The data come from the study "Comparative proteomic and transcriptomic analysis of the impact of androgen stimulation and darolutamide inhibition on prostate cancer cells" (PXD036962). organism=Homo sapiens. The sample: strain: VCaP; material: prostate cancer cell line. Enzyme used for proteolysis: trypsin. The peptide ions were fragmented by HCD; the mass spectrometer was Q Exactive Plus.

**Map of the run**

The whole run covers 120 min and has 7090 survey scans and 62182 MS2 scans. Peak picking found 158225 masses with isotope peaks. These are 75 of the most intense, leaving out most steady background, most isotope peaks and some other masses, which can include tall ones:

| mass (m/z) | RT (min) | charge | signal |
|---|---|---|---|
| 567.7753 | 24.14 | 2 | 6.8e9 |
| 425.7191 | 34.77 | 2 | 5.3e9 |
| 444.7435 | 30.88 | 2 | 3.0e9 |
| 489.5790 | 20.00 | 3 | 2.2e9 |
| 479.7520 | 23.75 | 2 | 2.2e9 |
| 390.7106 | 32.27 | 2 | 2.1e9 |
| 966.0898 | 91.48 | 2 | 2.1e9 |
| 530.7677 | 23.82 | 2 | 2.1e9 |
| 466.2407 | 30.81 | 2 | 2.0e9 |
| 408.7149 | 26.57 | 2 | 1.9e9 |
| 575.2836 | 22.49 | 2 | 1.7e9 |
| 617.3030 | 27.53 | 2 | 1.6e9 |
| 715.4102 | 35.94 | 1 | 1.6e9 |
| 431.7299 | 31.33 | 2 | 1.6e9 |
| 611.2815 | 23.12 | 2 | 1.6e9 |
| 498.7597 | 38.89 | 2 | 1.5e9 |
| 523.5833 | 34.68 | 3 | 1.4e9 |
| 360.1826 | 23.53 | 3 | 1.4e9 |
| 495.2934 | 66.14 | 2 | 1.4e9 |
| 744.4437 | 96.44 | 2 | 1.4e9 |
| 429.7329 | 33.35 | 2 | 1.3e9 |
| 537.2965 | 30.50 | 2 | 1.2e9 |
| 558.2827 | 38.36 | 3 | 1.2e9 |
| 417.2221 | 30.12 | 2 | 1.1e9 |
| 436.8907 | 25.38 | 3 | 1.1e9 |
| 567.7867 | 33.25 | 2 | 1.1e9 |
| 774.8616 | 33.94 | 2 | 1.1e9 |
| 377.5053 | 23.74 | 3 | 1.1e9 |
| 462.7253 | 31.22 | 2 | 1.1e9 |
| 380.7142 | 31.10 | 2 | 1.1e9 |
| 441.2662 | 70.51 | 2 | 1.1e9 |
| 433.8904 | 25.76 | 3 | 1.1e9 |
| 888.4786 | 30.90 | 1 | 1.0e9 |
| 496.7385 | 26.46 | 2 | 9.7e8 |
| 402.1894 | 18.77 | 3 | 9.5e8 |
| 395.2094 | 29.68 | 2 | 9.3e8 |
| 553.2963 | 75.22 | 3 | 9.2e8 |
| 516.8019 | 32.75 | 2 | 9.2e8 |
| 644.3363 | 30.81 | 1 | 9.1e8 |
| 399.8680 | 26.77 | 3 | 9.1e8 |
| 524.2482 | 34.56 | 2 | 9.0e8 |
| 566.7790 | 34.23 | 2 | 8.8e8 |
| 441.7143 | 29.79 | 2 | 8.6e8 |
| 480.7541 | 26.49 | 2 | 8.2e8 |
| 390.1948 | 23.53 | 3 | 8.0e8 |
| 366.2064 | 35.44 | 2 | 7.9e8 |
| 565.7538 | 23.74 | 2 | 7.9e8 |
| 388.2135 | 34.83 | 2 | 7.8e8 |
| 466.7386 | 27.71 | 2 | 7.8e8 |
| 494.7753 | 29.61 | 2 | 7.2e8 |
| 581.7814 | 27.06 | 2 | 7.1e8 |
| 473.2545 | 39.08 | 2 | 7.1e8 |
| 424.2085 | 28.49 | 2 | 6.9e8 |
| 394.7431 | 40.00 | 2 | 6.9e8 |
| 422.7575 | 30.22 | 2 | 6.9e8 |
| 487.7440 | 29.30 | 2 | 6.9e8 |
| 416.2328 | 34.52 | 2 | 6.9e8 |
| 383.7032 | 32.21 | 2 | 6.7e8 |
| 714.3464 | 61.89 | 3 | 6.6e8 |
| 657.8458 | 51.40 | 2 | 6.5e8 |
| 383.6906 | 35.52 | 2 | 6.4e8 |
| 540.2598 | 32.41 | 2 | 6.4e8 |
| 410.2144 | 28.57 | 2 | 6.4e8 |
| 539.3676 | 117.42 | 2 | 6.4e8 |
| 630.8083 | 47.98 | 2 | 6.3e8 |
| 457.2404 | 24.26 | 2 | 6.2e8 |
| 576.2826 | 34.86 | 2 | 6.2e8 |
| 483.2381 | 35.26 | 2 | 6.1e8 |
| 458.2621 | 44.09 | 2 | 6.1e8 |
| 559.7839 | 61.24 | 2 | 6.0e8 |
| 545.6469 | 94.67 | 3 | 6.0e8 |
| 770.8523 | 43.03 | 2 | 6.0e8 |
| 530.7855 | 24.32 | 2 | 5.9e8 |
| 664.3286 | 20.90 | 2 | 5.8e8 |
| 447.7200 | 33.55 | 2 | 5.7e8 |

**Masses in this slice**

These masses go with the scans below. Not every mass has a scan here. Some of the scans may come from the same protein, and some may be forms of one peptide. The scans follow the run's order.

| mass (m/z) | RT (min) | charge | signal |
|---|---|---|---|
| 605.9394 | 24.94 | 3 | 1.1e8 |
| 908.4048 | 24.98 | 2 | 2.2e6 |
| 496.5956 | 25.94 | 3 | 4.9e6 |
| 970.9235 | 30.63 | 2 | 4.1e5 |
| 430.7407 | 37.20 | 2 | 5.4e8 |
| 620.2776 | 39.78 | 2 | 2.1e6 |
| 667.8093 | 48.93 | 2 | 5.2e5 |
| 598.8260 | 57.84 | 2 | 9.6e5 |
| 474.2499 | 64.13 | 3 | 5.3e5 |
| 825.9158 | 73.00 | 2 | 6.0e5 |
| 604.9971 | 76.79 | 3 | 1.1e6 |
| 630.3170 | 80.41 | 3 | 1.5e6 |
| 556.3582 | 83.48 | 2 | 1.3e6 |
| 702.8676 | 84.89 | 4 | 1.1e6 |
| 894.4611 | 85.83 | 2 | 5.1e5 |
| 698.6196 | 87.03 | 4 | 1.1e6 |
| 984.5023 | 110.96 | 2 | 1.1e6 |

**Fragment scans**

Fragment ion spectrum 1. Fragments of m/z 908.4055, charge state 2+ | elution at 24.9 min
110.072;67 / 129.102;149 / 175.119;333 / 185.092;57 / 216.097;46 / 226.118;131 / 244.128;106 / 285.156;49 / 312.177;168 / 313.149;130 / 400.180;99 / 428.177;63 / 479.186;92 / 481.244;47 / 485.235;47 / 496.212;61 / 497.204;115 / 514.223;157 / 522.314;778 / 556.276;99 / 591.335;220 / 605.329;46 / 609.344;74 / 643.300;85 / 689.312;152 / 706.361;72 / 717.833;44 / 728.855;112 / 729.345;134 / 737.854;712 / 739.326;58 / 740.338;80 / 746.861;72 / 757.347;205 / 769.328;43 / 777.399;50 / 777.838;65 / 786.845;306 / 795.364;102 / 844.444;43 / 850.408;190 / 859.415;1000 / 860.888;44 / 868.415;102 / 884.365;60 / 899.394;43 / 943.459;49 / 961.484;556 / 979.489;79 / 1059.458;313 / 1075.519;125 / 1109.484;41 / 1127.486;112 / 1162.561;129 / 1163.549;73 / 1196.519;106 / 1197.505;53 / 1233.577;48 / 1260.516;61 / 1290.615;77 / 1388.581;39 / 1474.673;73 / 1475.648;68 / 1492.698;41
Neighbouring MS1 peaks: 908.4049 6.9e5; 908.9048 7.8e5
Top candidate: KDPSGASNPSADS[+79.9663]PLHR (almost certain)
Source protein: Hepatocyte nuclear factor 3-alpha (FOXA1, P55317)
Marked peaks: 175.119 (y1), 312.177 (y2), 522.314 (y4), 689.312 (y5), 1059.458 (y9), 1388.581 (y13), 786.845 (y15(2+)), 244.128 (b2), 485.235 (b5), 556.276 (b6), 643.300 (b7), 757.347 (b8), 1127.486 (b12), 591.335 (y5-98), 706.361 (y6-98), 777.399 (y7-98), 961.484 (y9-98), 481.244 (y9-98(2+)), 1075.519 (y10-98), 1162.561 (y11-98), 1290.615 (y13-98), 737.854 (y15-98(2+)), 777.838 (y15-18(2+)), 795.364 (y16-98(2+)), 226.118 (b2-18), 739.326 (b8-18), 1109.484 (b12-18), 1196.519 (b13-98), 859.415 (parent-98(2+)), 899.394 (parent-18(2+)), 185.092 (PS internal), 216.097 (SGA internal), 313.149 (PSGA internal), 400.180 (PSGAS internal), 514.223 (PSGASN internal), 110.072 (imm H)

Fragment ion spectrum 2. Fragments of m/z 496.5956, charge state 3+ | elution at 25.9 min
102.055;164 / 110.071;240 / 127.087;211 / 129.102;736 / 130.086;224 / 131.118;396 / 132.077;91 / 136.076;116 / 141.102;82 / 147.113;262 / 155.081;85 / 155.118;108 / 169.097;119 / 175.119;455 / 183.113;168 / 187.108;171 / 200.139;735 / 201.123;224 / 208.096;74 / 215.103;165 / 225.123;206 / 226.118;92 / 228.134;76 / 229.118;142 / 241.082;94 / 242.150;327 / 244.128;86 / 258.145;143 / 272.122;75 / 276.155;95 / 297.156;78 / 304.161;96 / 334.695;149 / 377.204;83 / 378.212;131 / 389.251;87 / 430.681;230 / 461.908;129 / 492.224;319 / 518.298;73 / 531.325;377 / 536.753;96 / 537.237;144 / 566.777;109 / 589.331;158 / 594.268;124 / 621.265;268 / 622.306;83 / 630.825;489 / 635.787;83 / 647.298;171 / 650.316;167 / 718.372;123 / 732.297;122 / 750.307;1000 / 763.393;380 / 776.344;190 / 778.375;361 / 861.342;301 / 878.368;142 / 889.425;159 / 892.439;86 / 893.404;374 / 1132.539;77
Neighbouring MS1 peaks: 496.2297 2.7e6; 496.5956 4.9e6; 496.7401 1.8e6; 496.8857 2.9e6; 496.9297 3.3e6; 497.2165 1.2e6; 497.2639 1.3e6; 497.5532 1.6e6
Top candidate: NIKDKLENEQEK (almost certain)
Source protein: PHD finger protein 14 (PHF14, O94880)
Marked peaks: 147.113 (y1), 276.155 (y2), 647.298 (y5), 776.344 (y6), 889.425 (y7), 1132.539 (y9), 566.777 (y9(2+)), 630.825 (y10(2+)), 228.134 (b2), 129.102 (y1-18), 130.086 (y1-17), 258.145 (y2-18), 622.306 (y10-17(2+)), 200.139 (a2), 102.055 (imm E)
Probable second peptide in the scan: LQEEGMER/2 at m/z 496.23, with 175.119 (y1), 242.150 (b2), 304.161 (y2), 492.224 (y4), 621.265 (y5), 750.307 (y6), 878.368 (y7)

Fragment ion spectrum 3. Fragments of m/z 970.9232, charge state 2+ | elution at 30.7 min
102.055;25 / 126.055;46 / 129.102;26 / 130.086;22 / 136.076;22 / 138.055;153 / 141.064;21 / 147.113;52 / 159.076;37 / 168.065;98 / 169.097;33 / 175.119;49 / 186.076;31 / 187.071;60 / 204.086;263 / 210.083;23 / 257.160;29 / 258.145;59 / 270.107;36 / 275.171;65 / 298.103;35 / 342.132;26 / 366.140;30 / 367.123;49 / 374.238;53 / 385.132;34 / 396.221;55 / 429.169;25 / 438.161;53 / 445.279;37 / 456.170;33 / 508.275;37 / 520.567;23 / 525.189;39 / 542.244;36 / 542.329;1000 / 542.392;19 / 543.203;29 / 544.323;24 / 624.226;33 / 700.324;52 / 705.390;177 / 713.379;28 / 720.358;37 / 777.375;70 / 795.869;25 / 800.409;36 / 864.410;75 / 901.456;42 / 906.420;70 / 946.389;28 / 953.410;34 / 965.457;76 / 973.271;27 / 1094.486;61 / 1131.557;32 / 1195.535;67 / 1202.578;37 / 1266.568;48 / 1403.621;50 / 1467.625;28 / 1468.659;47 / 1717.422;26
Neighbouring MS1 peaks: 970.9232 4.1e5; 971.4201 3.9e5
Top candidate: EGESASNATETSGPDM[+15.9949]TIK (almost certain)
Source protein: PALM2-AKAP2 fusion protein (PALM2AKAP2, Q9Y2D5)
Marked peaks: 147.113 (y1), 508.275 (y4), 720.358 (y6), 777.375 (y7), 864.410 (y8), 965.457 (y9), 1094.486 (y10), 1195.535 (y11), 1266.568 (y12), 906.420 (y18(2+)), 187.071 (b2), 129.102 (y1-18), 130.086 (y1-17), 713.379 (y7-64), 800.409 (y8-64), 901.456 (y9-64), 1202.578 (y12-64), 298.103 (b3-18), 385.132 (b4-18), 456.170 (b5-18), 543.203 (b6-18), 102.055 (a1), 159.076 (a2), 270.107 (GPD internal)

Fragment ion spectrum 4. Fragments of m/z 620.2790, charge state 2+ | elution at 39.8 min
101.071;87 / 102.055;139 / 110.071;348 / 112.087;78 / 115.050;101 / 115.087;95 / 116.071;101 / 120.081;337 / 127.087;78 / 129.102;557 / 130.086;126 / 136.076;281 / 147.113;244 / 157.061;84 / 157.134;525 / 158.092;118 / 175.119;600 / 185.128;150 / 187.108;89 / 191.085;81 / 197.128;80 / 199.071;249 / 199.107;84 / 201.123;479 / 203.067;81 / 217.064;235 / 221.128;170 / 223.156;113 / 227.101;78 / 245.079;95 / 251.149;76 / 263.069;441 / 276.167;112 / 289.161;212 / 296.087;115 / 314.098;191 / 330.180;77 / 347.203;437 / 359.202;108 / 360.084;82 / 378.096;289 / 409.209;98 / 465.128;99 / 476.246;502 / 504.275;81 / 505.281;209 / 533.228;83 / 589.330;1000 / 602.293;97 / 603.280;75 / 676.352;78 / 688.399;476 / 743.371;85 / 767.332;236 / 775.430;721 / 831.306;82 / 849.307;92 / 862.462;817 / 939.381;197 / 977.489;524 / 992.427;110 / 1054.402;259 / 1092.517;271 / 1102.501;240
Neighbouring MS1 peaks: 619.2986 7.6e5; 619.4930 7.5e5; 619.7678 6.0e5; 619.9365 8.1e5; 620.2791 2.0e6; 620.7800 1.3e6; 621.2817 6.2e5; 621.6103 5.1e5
Top candidate: M[+15.9949]DDSSVLEATR (almost certain)
Source protein: a variant or close relative of PALM2-AKAP2 fusion protein (PALM2AKAP2, Q9Y2D5)
Marked peaks: 175.119 (y1), 276.167 (y2), 347.203 (y3), 476.246 (y4), 589.330 (y5), 688.399 (y6), 775.430 (y7), 862.462 (y8), 977.489 (y9), 1092.517 (y10), 263.069 (b2), 378.096 (b3), 465.128 (b4), 158.092 (y1-17), 330.180 (y3-17), 199.071 (b2-64), 314.098 (b3-64), 360.084 (b3-18), 187.108 (SV internal), 203.067 (DS internal), 102.055 (imm E), 112.087 (imm R-17)
Probable second peptide in the scan: ALDGDFSEDNR/2 at m/z 619.77, with 185.128 (b2), 289.161 (y2), 533.228 (y4), 767.332 (y6), 939.381 (y8), 1054.402 (y9)

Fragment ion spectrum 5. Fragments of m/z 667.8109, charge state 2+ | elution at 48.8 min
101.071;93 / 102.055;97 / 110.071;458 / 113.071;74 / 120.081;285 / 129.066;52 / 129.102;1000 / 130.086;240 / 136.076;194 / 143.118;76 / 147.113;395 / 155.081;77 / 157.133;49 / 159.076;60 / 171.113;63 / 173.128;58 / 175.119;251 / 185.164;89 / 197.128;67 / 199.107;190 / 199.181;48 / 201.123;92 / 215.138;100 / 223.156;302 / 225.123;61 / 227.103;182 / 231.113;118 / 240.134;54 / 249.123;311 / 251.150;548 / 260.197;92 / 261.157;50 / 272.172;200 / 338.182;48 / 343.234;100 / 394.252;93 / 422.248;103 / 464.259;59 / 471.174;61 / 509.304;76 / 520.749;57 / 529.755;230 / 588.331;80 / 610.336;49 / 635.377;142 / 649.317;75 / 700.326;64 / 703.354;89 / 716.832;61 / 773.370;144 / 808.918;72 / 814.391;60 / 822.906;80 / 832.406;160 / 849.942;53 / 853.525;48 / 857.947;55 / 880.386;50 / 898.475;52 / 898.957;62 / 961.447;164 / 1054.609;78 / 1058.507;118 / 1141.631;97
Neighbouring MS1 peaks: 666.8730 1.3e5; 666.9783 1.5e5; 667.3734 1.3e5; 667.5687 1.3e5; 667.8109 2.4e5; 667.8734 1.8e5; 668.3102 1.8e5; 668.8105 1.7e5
Top candidate: EFPEEDAEQLK (almost certain)
Source protein: Histone-lysine N-methyltransferase 2C (KMT2C, Q8NEZ4)
Marked peaks: 147.113 (y1), 260.197 (y2), 588.331 (y5), 703.354 (y6), 832.406 (y7), 961.447 (y8), 1058.507 (y9), 529.755 (y9(2+)), 129.102 (y1-18), 130.086 (y1-17), 814.391 (y7-18), 520.749 (y9-18(2+)), 102.055 (a1), 249.123 (a2), 471.174 (PEED internal), 101.071 (imm Q), 120.081 (imm F)

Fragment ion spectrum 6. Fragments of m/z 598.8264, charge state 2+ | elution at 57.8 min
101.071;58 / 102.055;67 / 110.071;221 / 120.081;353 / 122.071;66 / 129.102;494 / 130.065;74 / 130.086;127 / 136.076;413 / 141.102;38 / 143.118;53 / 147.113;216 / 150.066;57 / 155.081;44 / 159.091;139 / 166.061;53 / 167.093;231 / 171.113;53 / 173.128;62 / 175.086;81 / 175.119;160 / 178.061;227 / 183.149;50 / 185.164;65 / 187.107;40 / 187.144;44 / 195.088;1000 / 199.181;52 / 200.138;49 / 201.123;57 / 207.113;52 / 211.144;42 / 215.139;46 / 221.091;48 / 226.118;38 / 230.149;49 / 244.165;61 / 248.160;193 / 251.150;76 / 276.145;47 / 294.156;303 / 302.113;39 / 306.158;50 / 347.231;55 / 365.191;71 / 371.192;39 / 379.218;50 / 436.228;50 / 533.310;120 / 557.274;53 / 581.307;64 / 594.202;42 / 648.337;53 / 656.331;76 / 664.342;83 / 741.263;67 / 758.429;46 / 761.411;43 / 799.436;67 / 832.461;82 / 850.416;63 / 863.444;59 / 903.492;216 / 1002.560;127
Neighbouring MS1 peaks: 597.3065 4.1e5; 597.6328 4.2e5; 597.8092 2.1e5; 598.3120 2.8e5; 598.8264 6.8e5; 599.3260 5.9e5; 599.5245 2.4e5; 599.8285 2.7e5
Top candidate: GHVAALDWVTK (almost certain)
Source protein: WD repeat-containing protein 46 (WDR46, O15213)
Marked peaks: 147.113 (y1), 248.160 (y2), 347.231 (y3), 533.310 (y4), 648.337 (y5), 761.411 (y6), 832.461 (y7), 903.492 (y8), 1002.560 (y9), 195.088 (b2), 294.156 (b3), 365.191 (b4), 436.228 (b5), 664.342 (b7), 850.416 (b8), 129.102 (y1-18), 130.086 (y1-17), 230.149 (y2-18), 276.145 (b3-18), 167.093 (a2), 143.118 (VA-28 internal), 171.113 (VA internal), 173.128 (VT-28 internal), 201.123 (VT internal), 302.113 (DW internal), 371.192 (AALD internal), 110.071 (imm H), 159.091 (imm W)

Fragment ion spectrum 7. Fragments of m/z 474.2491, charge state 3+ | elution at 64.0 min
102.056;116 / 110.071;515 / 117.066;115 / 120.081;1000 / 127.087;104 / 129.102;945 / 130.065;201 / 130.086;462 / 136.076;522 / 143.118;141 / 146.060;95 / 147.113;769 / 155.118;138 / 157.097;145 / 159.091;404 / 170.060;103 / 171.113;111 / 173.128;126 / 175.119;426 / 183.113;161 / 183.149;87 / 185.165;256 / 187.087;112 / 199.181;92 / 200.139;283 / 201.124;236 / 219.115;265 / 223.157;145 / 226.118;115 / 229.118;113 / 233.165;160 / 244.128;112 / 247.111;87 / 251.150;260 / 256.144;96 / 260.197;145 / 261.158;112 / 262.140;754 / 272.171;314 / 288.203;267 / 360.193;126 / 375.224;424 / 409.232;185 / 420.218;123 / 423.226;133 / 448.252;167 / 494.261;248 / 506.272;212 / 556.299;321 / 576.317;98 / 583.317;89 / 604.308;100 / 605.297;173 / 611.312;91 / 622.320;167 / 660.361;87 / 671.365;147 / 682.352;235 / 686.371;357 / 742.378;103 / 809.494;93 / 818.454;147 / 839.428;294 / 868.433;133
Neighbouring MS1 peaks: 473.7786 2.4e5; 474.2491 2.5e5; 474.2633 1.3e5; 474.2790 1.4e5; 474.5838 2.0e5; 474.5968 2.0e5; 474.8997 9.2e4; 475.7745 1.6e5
Top candidate: M[+15.9949]ALHLPWFHPR (almost certain)
Source protein: CUB domain-containing protein 1 (CDCP1, Q9H5V8)
Marked peaks: 175.119 (y1), 272.171 (y2), 409.232 (y3), 556.299 (y4), 742.378 (y5), 839.428 (y6), 420.218 (y6(2+)), 110.071 (imm H), 120.081 (imm F), 159.091 (imm W)
Probable second peptide in the scan: KISLEDIQAFEK/3 at m/z 474.26, with 147.113 (y1), 423.226 (y3), 494.261 (y4), 622.320 (y5), 686.371 (b6)

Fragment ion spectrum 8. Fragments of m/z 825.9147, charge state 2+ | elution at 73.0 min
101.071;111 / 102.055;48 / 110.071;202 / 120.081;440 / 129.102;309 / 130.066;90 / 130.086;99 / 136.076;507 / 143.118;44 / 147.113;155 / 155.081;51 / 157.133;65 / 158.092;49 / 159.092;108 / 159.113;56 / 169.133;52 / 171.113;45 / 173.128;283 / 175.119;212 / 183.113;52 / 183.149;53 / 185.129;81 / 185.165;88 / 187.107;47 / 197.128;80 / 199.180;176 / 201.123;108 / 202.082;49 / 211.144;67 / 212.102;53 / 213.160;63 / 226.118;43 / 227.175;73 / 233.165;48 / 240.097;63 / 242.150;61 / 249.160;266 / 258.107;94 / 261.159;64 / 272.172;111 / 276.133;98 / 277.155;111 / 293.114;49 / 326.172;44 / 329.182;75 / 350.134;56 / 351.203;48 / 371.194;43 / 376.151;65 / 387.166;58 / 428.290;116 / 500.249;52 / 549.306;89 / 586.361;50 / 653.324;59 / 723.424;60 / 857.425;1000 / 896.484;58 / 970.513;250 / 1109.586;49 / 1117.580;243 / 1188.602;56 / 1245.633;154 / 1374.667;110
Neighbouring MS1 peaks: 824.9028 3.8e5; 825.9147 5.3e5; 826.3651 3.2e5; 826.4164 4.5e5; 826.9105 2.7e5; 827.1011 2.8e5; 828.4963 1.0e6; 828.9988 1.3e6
Top candidate: LYEGAFLPSSQWPR (almost certain)
Source protein: E1A-binding protein p400 (EP400, Q96L91)
Marked peaks: 175.119 (y1), 272.172 (y2), 857.425 (y7), 970.513 (y8), 1117.580 (y9), 1245.633 (y11), 277.155 (b2), 158.092 (y1-17), 249.160 (a2), 183.149 (LP-28 internal), 211.144 (LP internal), 233.165 (FL-28 internal), 240.097 (EGA-18 internal), 258.107 (EGA internal), 261.159 (FL internal), 276.133 (GAF internal), 293.114 (YE internal), 350.134 (YEG internal), 101.071 (imm Q), 102.055 (imm E), 120.081 (imm F), 136.076 (imm Y), 159.092 (imm W)

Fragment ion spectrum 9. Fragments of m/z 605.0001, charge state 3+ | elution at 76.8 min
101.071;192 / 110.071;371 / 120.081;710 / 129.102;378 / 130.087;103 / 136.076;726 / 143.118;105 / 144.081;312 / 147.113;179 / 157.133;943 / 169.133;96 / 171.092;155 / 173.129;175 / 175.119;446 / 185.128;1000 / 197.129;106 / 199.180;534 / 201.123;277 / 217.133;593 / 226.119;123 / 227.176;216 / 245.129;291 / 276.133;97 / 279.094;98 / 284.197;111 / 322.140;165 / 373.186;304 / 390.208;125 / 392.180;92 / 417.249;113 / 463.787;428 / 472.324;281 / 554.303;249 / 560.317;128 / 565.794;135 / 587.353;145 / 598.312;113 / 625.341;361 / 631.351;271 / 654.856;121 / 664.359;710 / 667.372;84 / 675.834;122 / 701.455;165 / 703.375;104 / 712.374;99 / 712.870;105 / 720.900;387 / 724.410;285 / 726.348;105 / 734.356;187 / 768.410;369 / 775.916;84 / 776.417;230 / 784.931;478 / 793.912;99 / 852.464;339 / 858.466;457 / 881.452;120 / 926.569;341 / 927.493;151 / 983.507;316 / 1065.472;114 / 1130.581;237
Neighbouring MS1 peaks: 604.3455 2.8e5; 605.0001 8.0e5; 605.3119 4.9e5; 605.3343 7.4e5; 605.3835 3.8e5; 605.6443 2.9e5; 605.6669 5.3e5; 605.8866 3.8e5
Top candidate: PFQLPFRPQDDLLAR (almost certain)
Source protein: Histone-lysine N-methyltransferase 2C (KMT2C, Q8NEZ4)
Marked peaks: 175.119 (y1), 472.324 (y4), 587.353 (y5), 927.493 (y8), 664.359 (y11(2+)), 720.900 (y12(2+)), 784.931 (y13(2+)), 858.466 (y14(2+)), 245.129 (b2), 373.186 (b3), 776.417 (y13-17(2+)), 712.374 (b6-18), 217.133 (a2), 101.071 (imm Q), 120.081 (imm F)

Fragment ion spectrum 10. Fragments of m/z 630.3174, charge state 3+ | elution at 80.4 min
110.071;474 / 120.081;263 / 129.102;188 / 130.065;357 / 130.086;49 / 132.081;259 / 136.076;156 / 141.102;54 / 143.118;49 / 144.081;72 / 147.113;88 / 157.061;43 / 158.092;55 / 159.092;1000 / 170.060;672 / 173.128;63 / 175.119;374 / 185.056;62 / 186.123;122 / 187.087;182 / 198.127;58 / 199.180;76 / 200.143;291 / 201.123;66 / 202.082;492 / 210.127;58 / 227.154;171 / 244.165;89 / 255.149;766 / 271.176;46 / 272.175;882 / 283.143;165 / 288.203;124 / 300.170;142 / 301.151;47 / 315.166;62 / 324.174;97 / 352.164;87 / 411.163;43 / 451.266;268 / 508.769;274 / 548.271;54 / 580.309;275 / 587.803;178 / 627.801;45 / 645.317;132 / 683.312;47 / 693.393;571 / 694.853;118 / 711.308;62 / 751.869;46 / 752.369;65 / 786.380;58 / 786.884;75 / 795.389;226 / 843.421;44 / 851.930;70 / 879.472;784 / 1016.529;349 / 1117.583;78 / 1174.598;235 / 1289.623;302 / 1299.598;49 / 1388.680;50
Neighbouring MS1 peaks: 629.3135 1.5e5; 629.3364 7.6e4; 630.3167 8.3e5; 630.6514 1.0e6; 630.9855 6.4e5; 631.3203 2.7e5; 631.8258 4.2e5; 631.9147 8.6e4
Top candidate: WLSNVDGTHWLEYIR (almost certain)
Source protein: Phosphatidylinositol-3-phosphate phosphatase MTMR1 (MTMR1, Q13613)
Marked peaks: 175.119 (y1), 288.203 (y2), 451.266 (y3), 580.309 (y4), 693.393 (y5), 879.472 (y6), 1016.529 (y7), 508.769 (y7(2+)), 1117.583 (y8), 1174.598 (y9), 587.803 (y9(2+)), 1289.623 (y10), 645.317 (y10(2+)), 694.853 (y11(2+)), 751.869 (y12(2+)), 795.389 (y13(2+)), 851.930 (y14(2+)), 300.170 (b2), 158.092 (y1-17), 271.176 (y2-17), 786.380 (y13-18(2+)), 843.421 (y14-17(2+)), 272.175 (a2), 173.128 (LS-28 internal), 201.123 (LS internal), 202.082 (SN internal), 301.151 (SNV internal), 315.166 (LSN internal), 411.163 (DGTH internal), 110.071 (imm H), 136.076 (imm Y), 159.092 (imm W), 752.369 (y12(2+) M+1), 786.884 (y13-18(2+) M+1)

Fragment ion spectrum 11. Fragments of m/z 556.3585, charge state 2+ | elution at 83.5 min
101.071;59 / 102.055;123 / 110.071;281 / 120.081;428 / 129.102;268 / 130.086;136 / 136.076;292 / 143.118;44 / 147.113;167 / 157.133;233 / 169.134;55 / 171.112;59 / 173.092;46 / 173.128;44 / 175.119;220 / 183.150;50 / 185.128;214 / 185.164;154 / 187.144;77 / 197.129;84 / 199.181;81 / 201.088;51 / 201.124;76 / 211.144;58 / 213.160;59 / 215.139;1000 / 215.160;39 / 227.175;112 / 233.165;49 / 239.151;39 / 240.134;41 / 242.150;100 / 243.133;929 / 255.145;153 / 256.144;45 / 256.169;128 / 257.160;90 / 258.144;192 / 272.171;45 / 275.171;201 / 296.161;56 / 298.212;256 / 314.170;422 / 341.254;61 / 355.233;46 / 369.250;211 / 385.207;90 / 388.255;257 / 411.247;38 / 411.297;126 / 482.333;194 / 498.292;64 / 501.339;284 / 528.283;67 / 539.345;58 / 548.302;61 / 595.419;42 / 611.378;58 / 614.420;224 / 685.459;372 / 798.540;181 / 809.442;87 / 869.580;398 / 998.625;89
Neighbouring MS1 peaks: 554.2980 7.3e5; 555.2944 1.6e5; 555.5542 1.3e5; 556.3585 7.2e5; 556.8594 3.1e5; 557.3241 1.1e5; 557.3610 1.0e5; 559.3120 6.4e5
Top candidate: LEALAILLQK (almost certain)
Source protein: E1A-binding protein p400 (EP400, Q96L91)
Marked peaks: 147.113 (y1), 275.171 (y2), 388.255 (y3), 501.339 (y4), 614.420 (y5), 685.459 (y6), 798.540 (y7), 869.580 (y8), 998.625 (y9), 243.133 (b2), 314.170 (b3), 498.292 (b5), 611.378 (b6), 129.102 (y1-18), 130.086 (y1-17), 257.160 (y2-18), 258.144 (y2-17), 296.161 (b3-18), 215.139 (a2), 157.133 (AL-28 internal), 173.092 (EA-28 internal), 185.128 (AL internal), 199.181 (IL-28 internal), 201.088 (EA internal), 227.175 (IL internal), 242.150 (LQ internal), 298.212 (LAI internal), 355.233 (LLQ internal), 369.250 (ALAI internal), 385.207 (EALA internal), 411.297 (LAIL internal), 101.071 (imm Q), 102.055 (imm E)

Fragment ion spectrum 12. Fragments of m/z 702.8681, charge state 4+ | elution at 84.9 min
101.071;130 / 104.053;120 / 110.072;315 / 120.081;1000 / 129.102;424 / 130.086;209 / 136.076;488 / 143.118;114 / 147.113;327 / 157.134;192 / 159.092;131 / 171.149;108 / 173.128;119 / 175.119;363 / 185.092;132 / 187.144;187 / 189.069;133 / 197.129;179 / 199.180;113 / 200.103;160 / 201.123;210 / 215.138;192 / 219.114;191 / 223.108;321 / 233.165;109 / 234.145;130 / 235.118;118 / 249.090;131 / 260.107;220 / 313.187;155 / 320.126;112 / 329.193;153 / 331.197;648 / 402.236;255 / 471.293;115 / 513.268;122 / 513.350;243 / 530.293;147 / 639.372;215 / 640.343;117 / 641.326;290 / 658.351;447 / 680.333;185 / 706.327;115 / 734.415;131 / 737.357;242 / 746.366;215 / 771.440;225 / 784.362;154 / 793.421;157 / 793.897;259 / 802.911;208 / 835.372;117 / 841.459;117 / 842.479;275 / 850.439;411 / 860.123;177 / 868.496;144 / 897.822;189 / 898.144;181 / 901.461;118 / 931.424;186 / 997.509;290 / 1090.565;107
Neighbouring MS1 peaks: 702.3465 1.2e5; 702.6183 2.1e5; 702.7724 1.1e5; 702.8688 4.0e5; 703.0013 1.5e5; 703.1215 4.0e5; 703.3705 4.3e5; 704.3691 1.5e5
Top candidate: SYPHAKPPYSYISLITM[+15.9949]AIQQAPSK via the M+1 peak (highly likely)
Source protein: Hepatocyte nuclear factor 3-alpha (FOXA1, P55317)
Marked peaks: 147.113 (y1), 234.145 (y2), 331.197 (y3), 402.236 (y4), 530.293 (y5), 658.351 (y6), 771.440 (y7), 842.479 (y8), 1090.565 (y10), 746.366 (b13(2+)), 802.911 (b14(2+)), 129.102 (y1-18), 130.086 (y1-17), 313.187 (y3-18), 513.268 (y5-17), 640.343 (y6-18), 641.326 (y6-17), 737.357 (b13-18(2+)), 793.897 (b14-18(2+)), 850.439 (b15-18(2+)), 901.461 (b16-17(2+)), 223.108 (a2), 173.128 (IS-28 internal), 185.092 (PS internal), 187.144 (IT-28 internal), 197.129 (IT-18 internal), 200.103 (QA internal), 201.123 (IS internal), 215.138 (IT internal), 235.118 (PH internal), 249.090 (TM[+15.9949] internal), 320.126 (TM[+15.9949]A internal), 101.071 (imm Q), 104.053 (imm M), 110.072 (imm H), 136.076 (imm Y)

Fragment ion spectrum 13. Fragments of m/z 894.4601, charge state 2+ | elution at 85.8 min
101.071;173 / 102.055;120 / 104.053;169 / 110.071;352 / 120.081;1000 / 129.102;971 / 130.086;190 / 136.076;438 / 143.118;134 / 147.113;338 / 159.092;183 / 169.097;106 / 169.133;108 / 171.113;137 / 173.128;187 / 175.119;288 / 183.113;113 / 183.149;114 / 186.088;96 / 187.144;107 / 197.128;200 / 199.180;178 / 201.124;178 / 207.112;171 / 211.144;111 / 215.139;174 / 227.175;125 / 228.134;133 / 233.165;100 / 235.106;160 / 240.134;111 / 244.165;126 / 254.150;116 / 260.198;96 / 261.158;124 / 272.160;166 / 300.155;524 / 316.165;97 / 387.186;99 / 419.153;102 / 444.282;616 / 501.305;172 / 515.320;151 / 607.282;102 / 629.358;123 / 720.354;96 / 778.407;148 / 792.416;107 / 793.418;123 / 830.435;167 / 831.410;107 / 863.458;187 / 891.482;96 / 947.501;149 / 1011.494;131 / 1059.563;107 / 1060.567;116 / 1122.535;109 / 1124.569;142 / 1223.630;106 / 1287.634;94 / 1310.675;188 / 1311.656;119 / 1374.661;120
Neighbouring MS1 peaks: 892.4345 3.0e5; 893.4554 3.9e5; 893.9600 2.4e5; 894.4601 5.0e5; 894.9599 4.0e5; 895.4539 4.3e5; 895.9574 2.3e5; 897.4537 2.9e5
Top candidate: ADLISYLM[+15.9949]AYN[+0.9840]APSLK via the M+1 peak (highly likely) / ADLISYLM[+15.9949]AYNAPSLK via the M+2 peak (less likely)
Source protein: Tyrosyl-DNA phosphodiesterase 1 (TDP1, Q9NUW8)
Marked peaks (top candidate): 147.113 (y1), 260.198 (y2), 444.282 (y4), 515.320 (y5), 793.418 (y7), 1011.494 (y9), 1124.569 (y10), 1287.634 (y11), 1374.661 (y12), 300.155 (b3), 129.102 (y1-18), 130.086 (y1-17), 1060.567 (y10-64), 1223.630 (y11-64), 1310.675 (y12-64), 792.416 (y14-17(2+)), 272.160 (a3), 104.053 (imm M), 136.076 (imm Y)

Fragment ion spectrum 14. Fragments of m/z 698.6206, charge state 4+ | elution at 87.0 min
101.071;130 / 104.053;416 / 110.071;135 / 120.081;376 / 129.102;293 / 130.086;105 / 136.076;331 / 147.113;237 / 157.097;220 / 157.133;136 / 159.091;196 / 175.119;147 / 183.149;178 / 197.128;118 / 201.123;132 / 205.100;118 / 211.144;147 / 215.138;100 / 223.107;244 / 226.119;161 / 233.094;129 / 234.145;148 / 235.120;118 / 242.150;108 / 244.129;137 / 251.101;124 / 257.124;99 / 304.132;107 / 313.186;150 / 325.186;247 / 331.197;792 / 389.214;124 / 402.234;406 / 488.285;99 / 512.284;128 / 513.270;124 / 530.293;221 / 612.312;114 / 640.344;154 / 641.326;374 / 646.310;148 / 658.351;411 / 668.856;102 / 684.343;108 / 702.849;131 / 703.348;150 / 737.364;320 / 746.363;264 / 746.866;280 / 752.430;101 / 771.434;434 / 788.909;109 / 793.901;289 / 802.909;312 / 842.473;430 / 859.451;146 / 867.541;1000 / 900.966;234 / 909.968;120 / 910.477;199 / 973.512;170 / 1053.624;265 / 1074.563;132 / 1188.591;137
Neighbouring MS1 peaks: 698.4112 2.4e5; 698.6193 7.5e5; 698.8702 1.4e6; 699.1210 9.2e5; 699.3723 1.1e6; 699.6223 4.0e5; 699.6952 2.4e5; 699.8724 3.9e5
Top candidate: SYPHAKPPYSYISLITMAIQQAPSK (almost certain)
Source protein: Hepatocyte nuclear factor 3-alpha (FOXA1, P55317)
Marked peaks: 147.113 (y1), 234.145 (y2), 331.197 (y3), 402.234 (y4), 530.293 (y5), 658.351 (y6), 771.434 (y7), 842.473 (y8), 973.512 (y9), 1074.563 (y10), 251.101 (b2), 684.343 (b6), 646.310 (b11(2+)), 702.849 (b12(2+)), 746.363 (b13(2+)), 802.909 (b14(2+)), 859.451 (b15(2+)), 909.968 (b16(2+)), 129.102 (y1-18), 130.086 (y1-17), 313.186 (y3-18), 157.097 (y3-18(2+)), 512.284 (y5-18), 513.270 (y5-17), 640.344 (y6-18), 641.326 (y6-17), 233.094 (b2-18), 737.364 (b13-18(2+)), 793.901 (b14-18(2+)), 900.966 (b16-18(2+)), 223.107 (a2), 197.128 (IT-18 internal), 201.123 (IS internal), 215.138 (IT internal), 235.120 (PH internal), 242.150 (IQ internal), 257.124 (QQ internal), 304.132 (TMA internal), 101.071 (imm Q), 104.053 (imm M), 110.071 (imm H), 136.076 (imm Y), 703.348 (b12(2+) M+1), 746.866 (b13(2+) M+1), 910.477 (b16(2+) M+1)

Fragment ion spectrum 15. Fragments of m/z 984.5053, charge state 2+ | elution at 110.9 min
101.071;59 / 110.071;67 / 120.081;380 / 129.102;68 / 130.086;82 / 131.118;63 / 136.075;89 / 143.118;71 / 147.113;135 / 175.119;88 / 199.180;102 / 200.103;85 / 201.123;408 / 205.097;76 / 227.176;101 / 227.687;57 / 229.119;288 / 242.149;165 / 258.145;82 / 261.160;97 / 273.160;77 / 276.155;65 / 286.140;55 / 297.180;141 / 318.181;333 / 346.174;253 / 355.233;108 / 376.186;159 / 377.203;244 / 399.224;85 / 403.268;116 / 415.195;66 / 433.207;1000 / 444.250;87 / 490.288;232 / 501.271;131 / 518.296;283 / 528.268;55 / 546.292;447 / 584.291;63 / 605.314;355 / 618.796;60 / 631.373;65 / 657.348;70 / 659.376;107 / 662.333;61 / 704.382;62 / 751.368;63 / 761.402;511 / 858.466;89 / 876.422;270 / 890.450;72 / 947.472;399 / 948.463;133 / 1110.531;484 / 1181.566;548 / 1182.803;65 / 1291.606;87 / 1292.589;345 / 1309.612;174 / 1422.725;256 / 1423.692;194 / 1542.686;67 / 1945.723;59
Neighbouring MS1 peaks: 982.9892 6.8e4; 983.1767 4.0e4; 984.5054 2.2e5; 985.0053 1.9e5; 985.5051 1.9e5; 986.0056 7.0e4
Top candidate: DIFGLLQAYADGVDLTEK (almost certain)
Source protein: Arf-GAP with SH3 domain, ANK repeat and PH domain-containing protein 2 (ASAP2, O43150)
Marked peaks: 147.113 (y1), 276.155 (y2), 377.203 (y3), 490.288 (y4), 605.314 (y5), 704.382 (y6), 761.402 (y7), 876.422 (y8), 947.472 (y9), 1110.531 (y10), 1181.566 (y11), 229.119 (b2), 376.186 (b3), 433.207 (b4), 546.292 (b5), 659.376 (b6), 858.466 (b8), 129.102 (y1-18), 130.086 (y1-17), 258.145 (y2-18), 1291.606 (y12-18), 1292.589 (y12-17), 415.195 (b4-18), 201.123 (a2), 518.296 (a5), 199.180 (LL-28 internal), 200.103 (QA internal), 205.097 (FG internal), 227.176 (LL internal), 242.149 (LQ internal), 261.160 (IF internal), 318.181 (IFG internal), 355.233 (LLQ internal), 101.071 (imm Q), 120.081 (imm F), 136.075 (imm Y)

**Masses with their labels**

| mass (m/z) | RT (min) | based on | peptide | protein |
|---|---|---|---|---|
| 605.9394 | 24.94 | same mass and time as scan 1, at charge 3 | KDPSGASNPSADS[+79.9663]PLHR | FOXA1 |
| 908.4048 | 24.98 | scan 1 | KDPSGASNPSADS[+79.9663]PLHR | FOXA1 |
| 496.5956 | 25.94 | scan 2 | NIKDKLENEQEK | PHF14 |
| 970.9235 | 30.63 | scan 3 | EGESASNATETSGPDM[+15.9949]TIK | PALM2AKAP2 |
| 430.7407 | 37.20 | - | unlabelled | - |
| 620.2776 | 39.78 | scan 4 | M[+15.9949]DDSSVLEATR | a variant or close relative of PALM2AKAP2 |
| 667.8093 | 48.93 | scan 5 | EFPEEDAEQLK | KMT2C |
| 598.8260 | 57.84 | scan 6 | GHVAALDWVTK | WDR46 |
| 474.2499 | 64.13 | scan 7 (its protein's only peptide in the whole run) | M[+15.9949]ALHLPWFHPR | CDCP1 (rests on one peptide) |
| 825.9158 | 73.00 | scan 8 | LYEGAFLPSSQWPR | EP400 |
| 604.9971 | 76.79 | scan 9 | PFQLPFRPQDDLLAR | KMT2C |
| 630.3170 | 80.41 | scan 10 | WLSNVDGTHWLEYIR | MTMR1 |
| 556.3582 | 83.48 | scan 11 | LEALAILLQK | EP400 |
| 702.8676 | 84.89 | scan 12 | SYPHAKPPYSYISLITM[+15.9949]AIQQAPSK via the M+1 peak | FOXA1 |
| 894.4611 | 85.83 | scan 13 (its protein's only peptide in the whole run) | ADLISYLM[+15.9949]AYN[+0.9840]APSLK via the M+1 peak | TDP1 (rests on one peptide) |
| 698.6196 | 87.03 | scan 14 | SYPHAKPPYSYISLITMAIQQAPSK | FOXA1 |
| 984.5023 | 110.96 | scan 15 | DIFGLLQAYADGVDLTEK | ASAP2 |

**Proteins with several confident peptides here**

- Scans 1, 12 and 14: 2 peptides of Hepatocyte nuclear factor 3-alpha (FOXA1, P55317). These scans cover residues 165-189 and 295-311 of its 472 residues.
- Scans 3 and 4: 2 peptides of PALM2-AKAP2 fusion protein (PALM2AKAP2, Q9Y2D5) or of its close relatives.
- Scans 5 and 9: 2 peptides of Histone-lysine N-methyltransferase 2C (KMT2C, Q8NEZ4). These scans cover residues 3225-3235 and 3946-3960 of its 4911 residues.
- Scans 8 and 11: 2 peptides of E1A-binding protein p400 (EP400, Q96L91). These scans cover residues 989-1002 and 1900-1909 of its 3159 residues.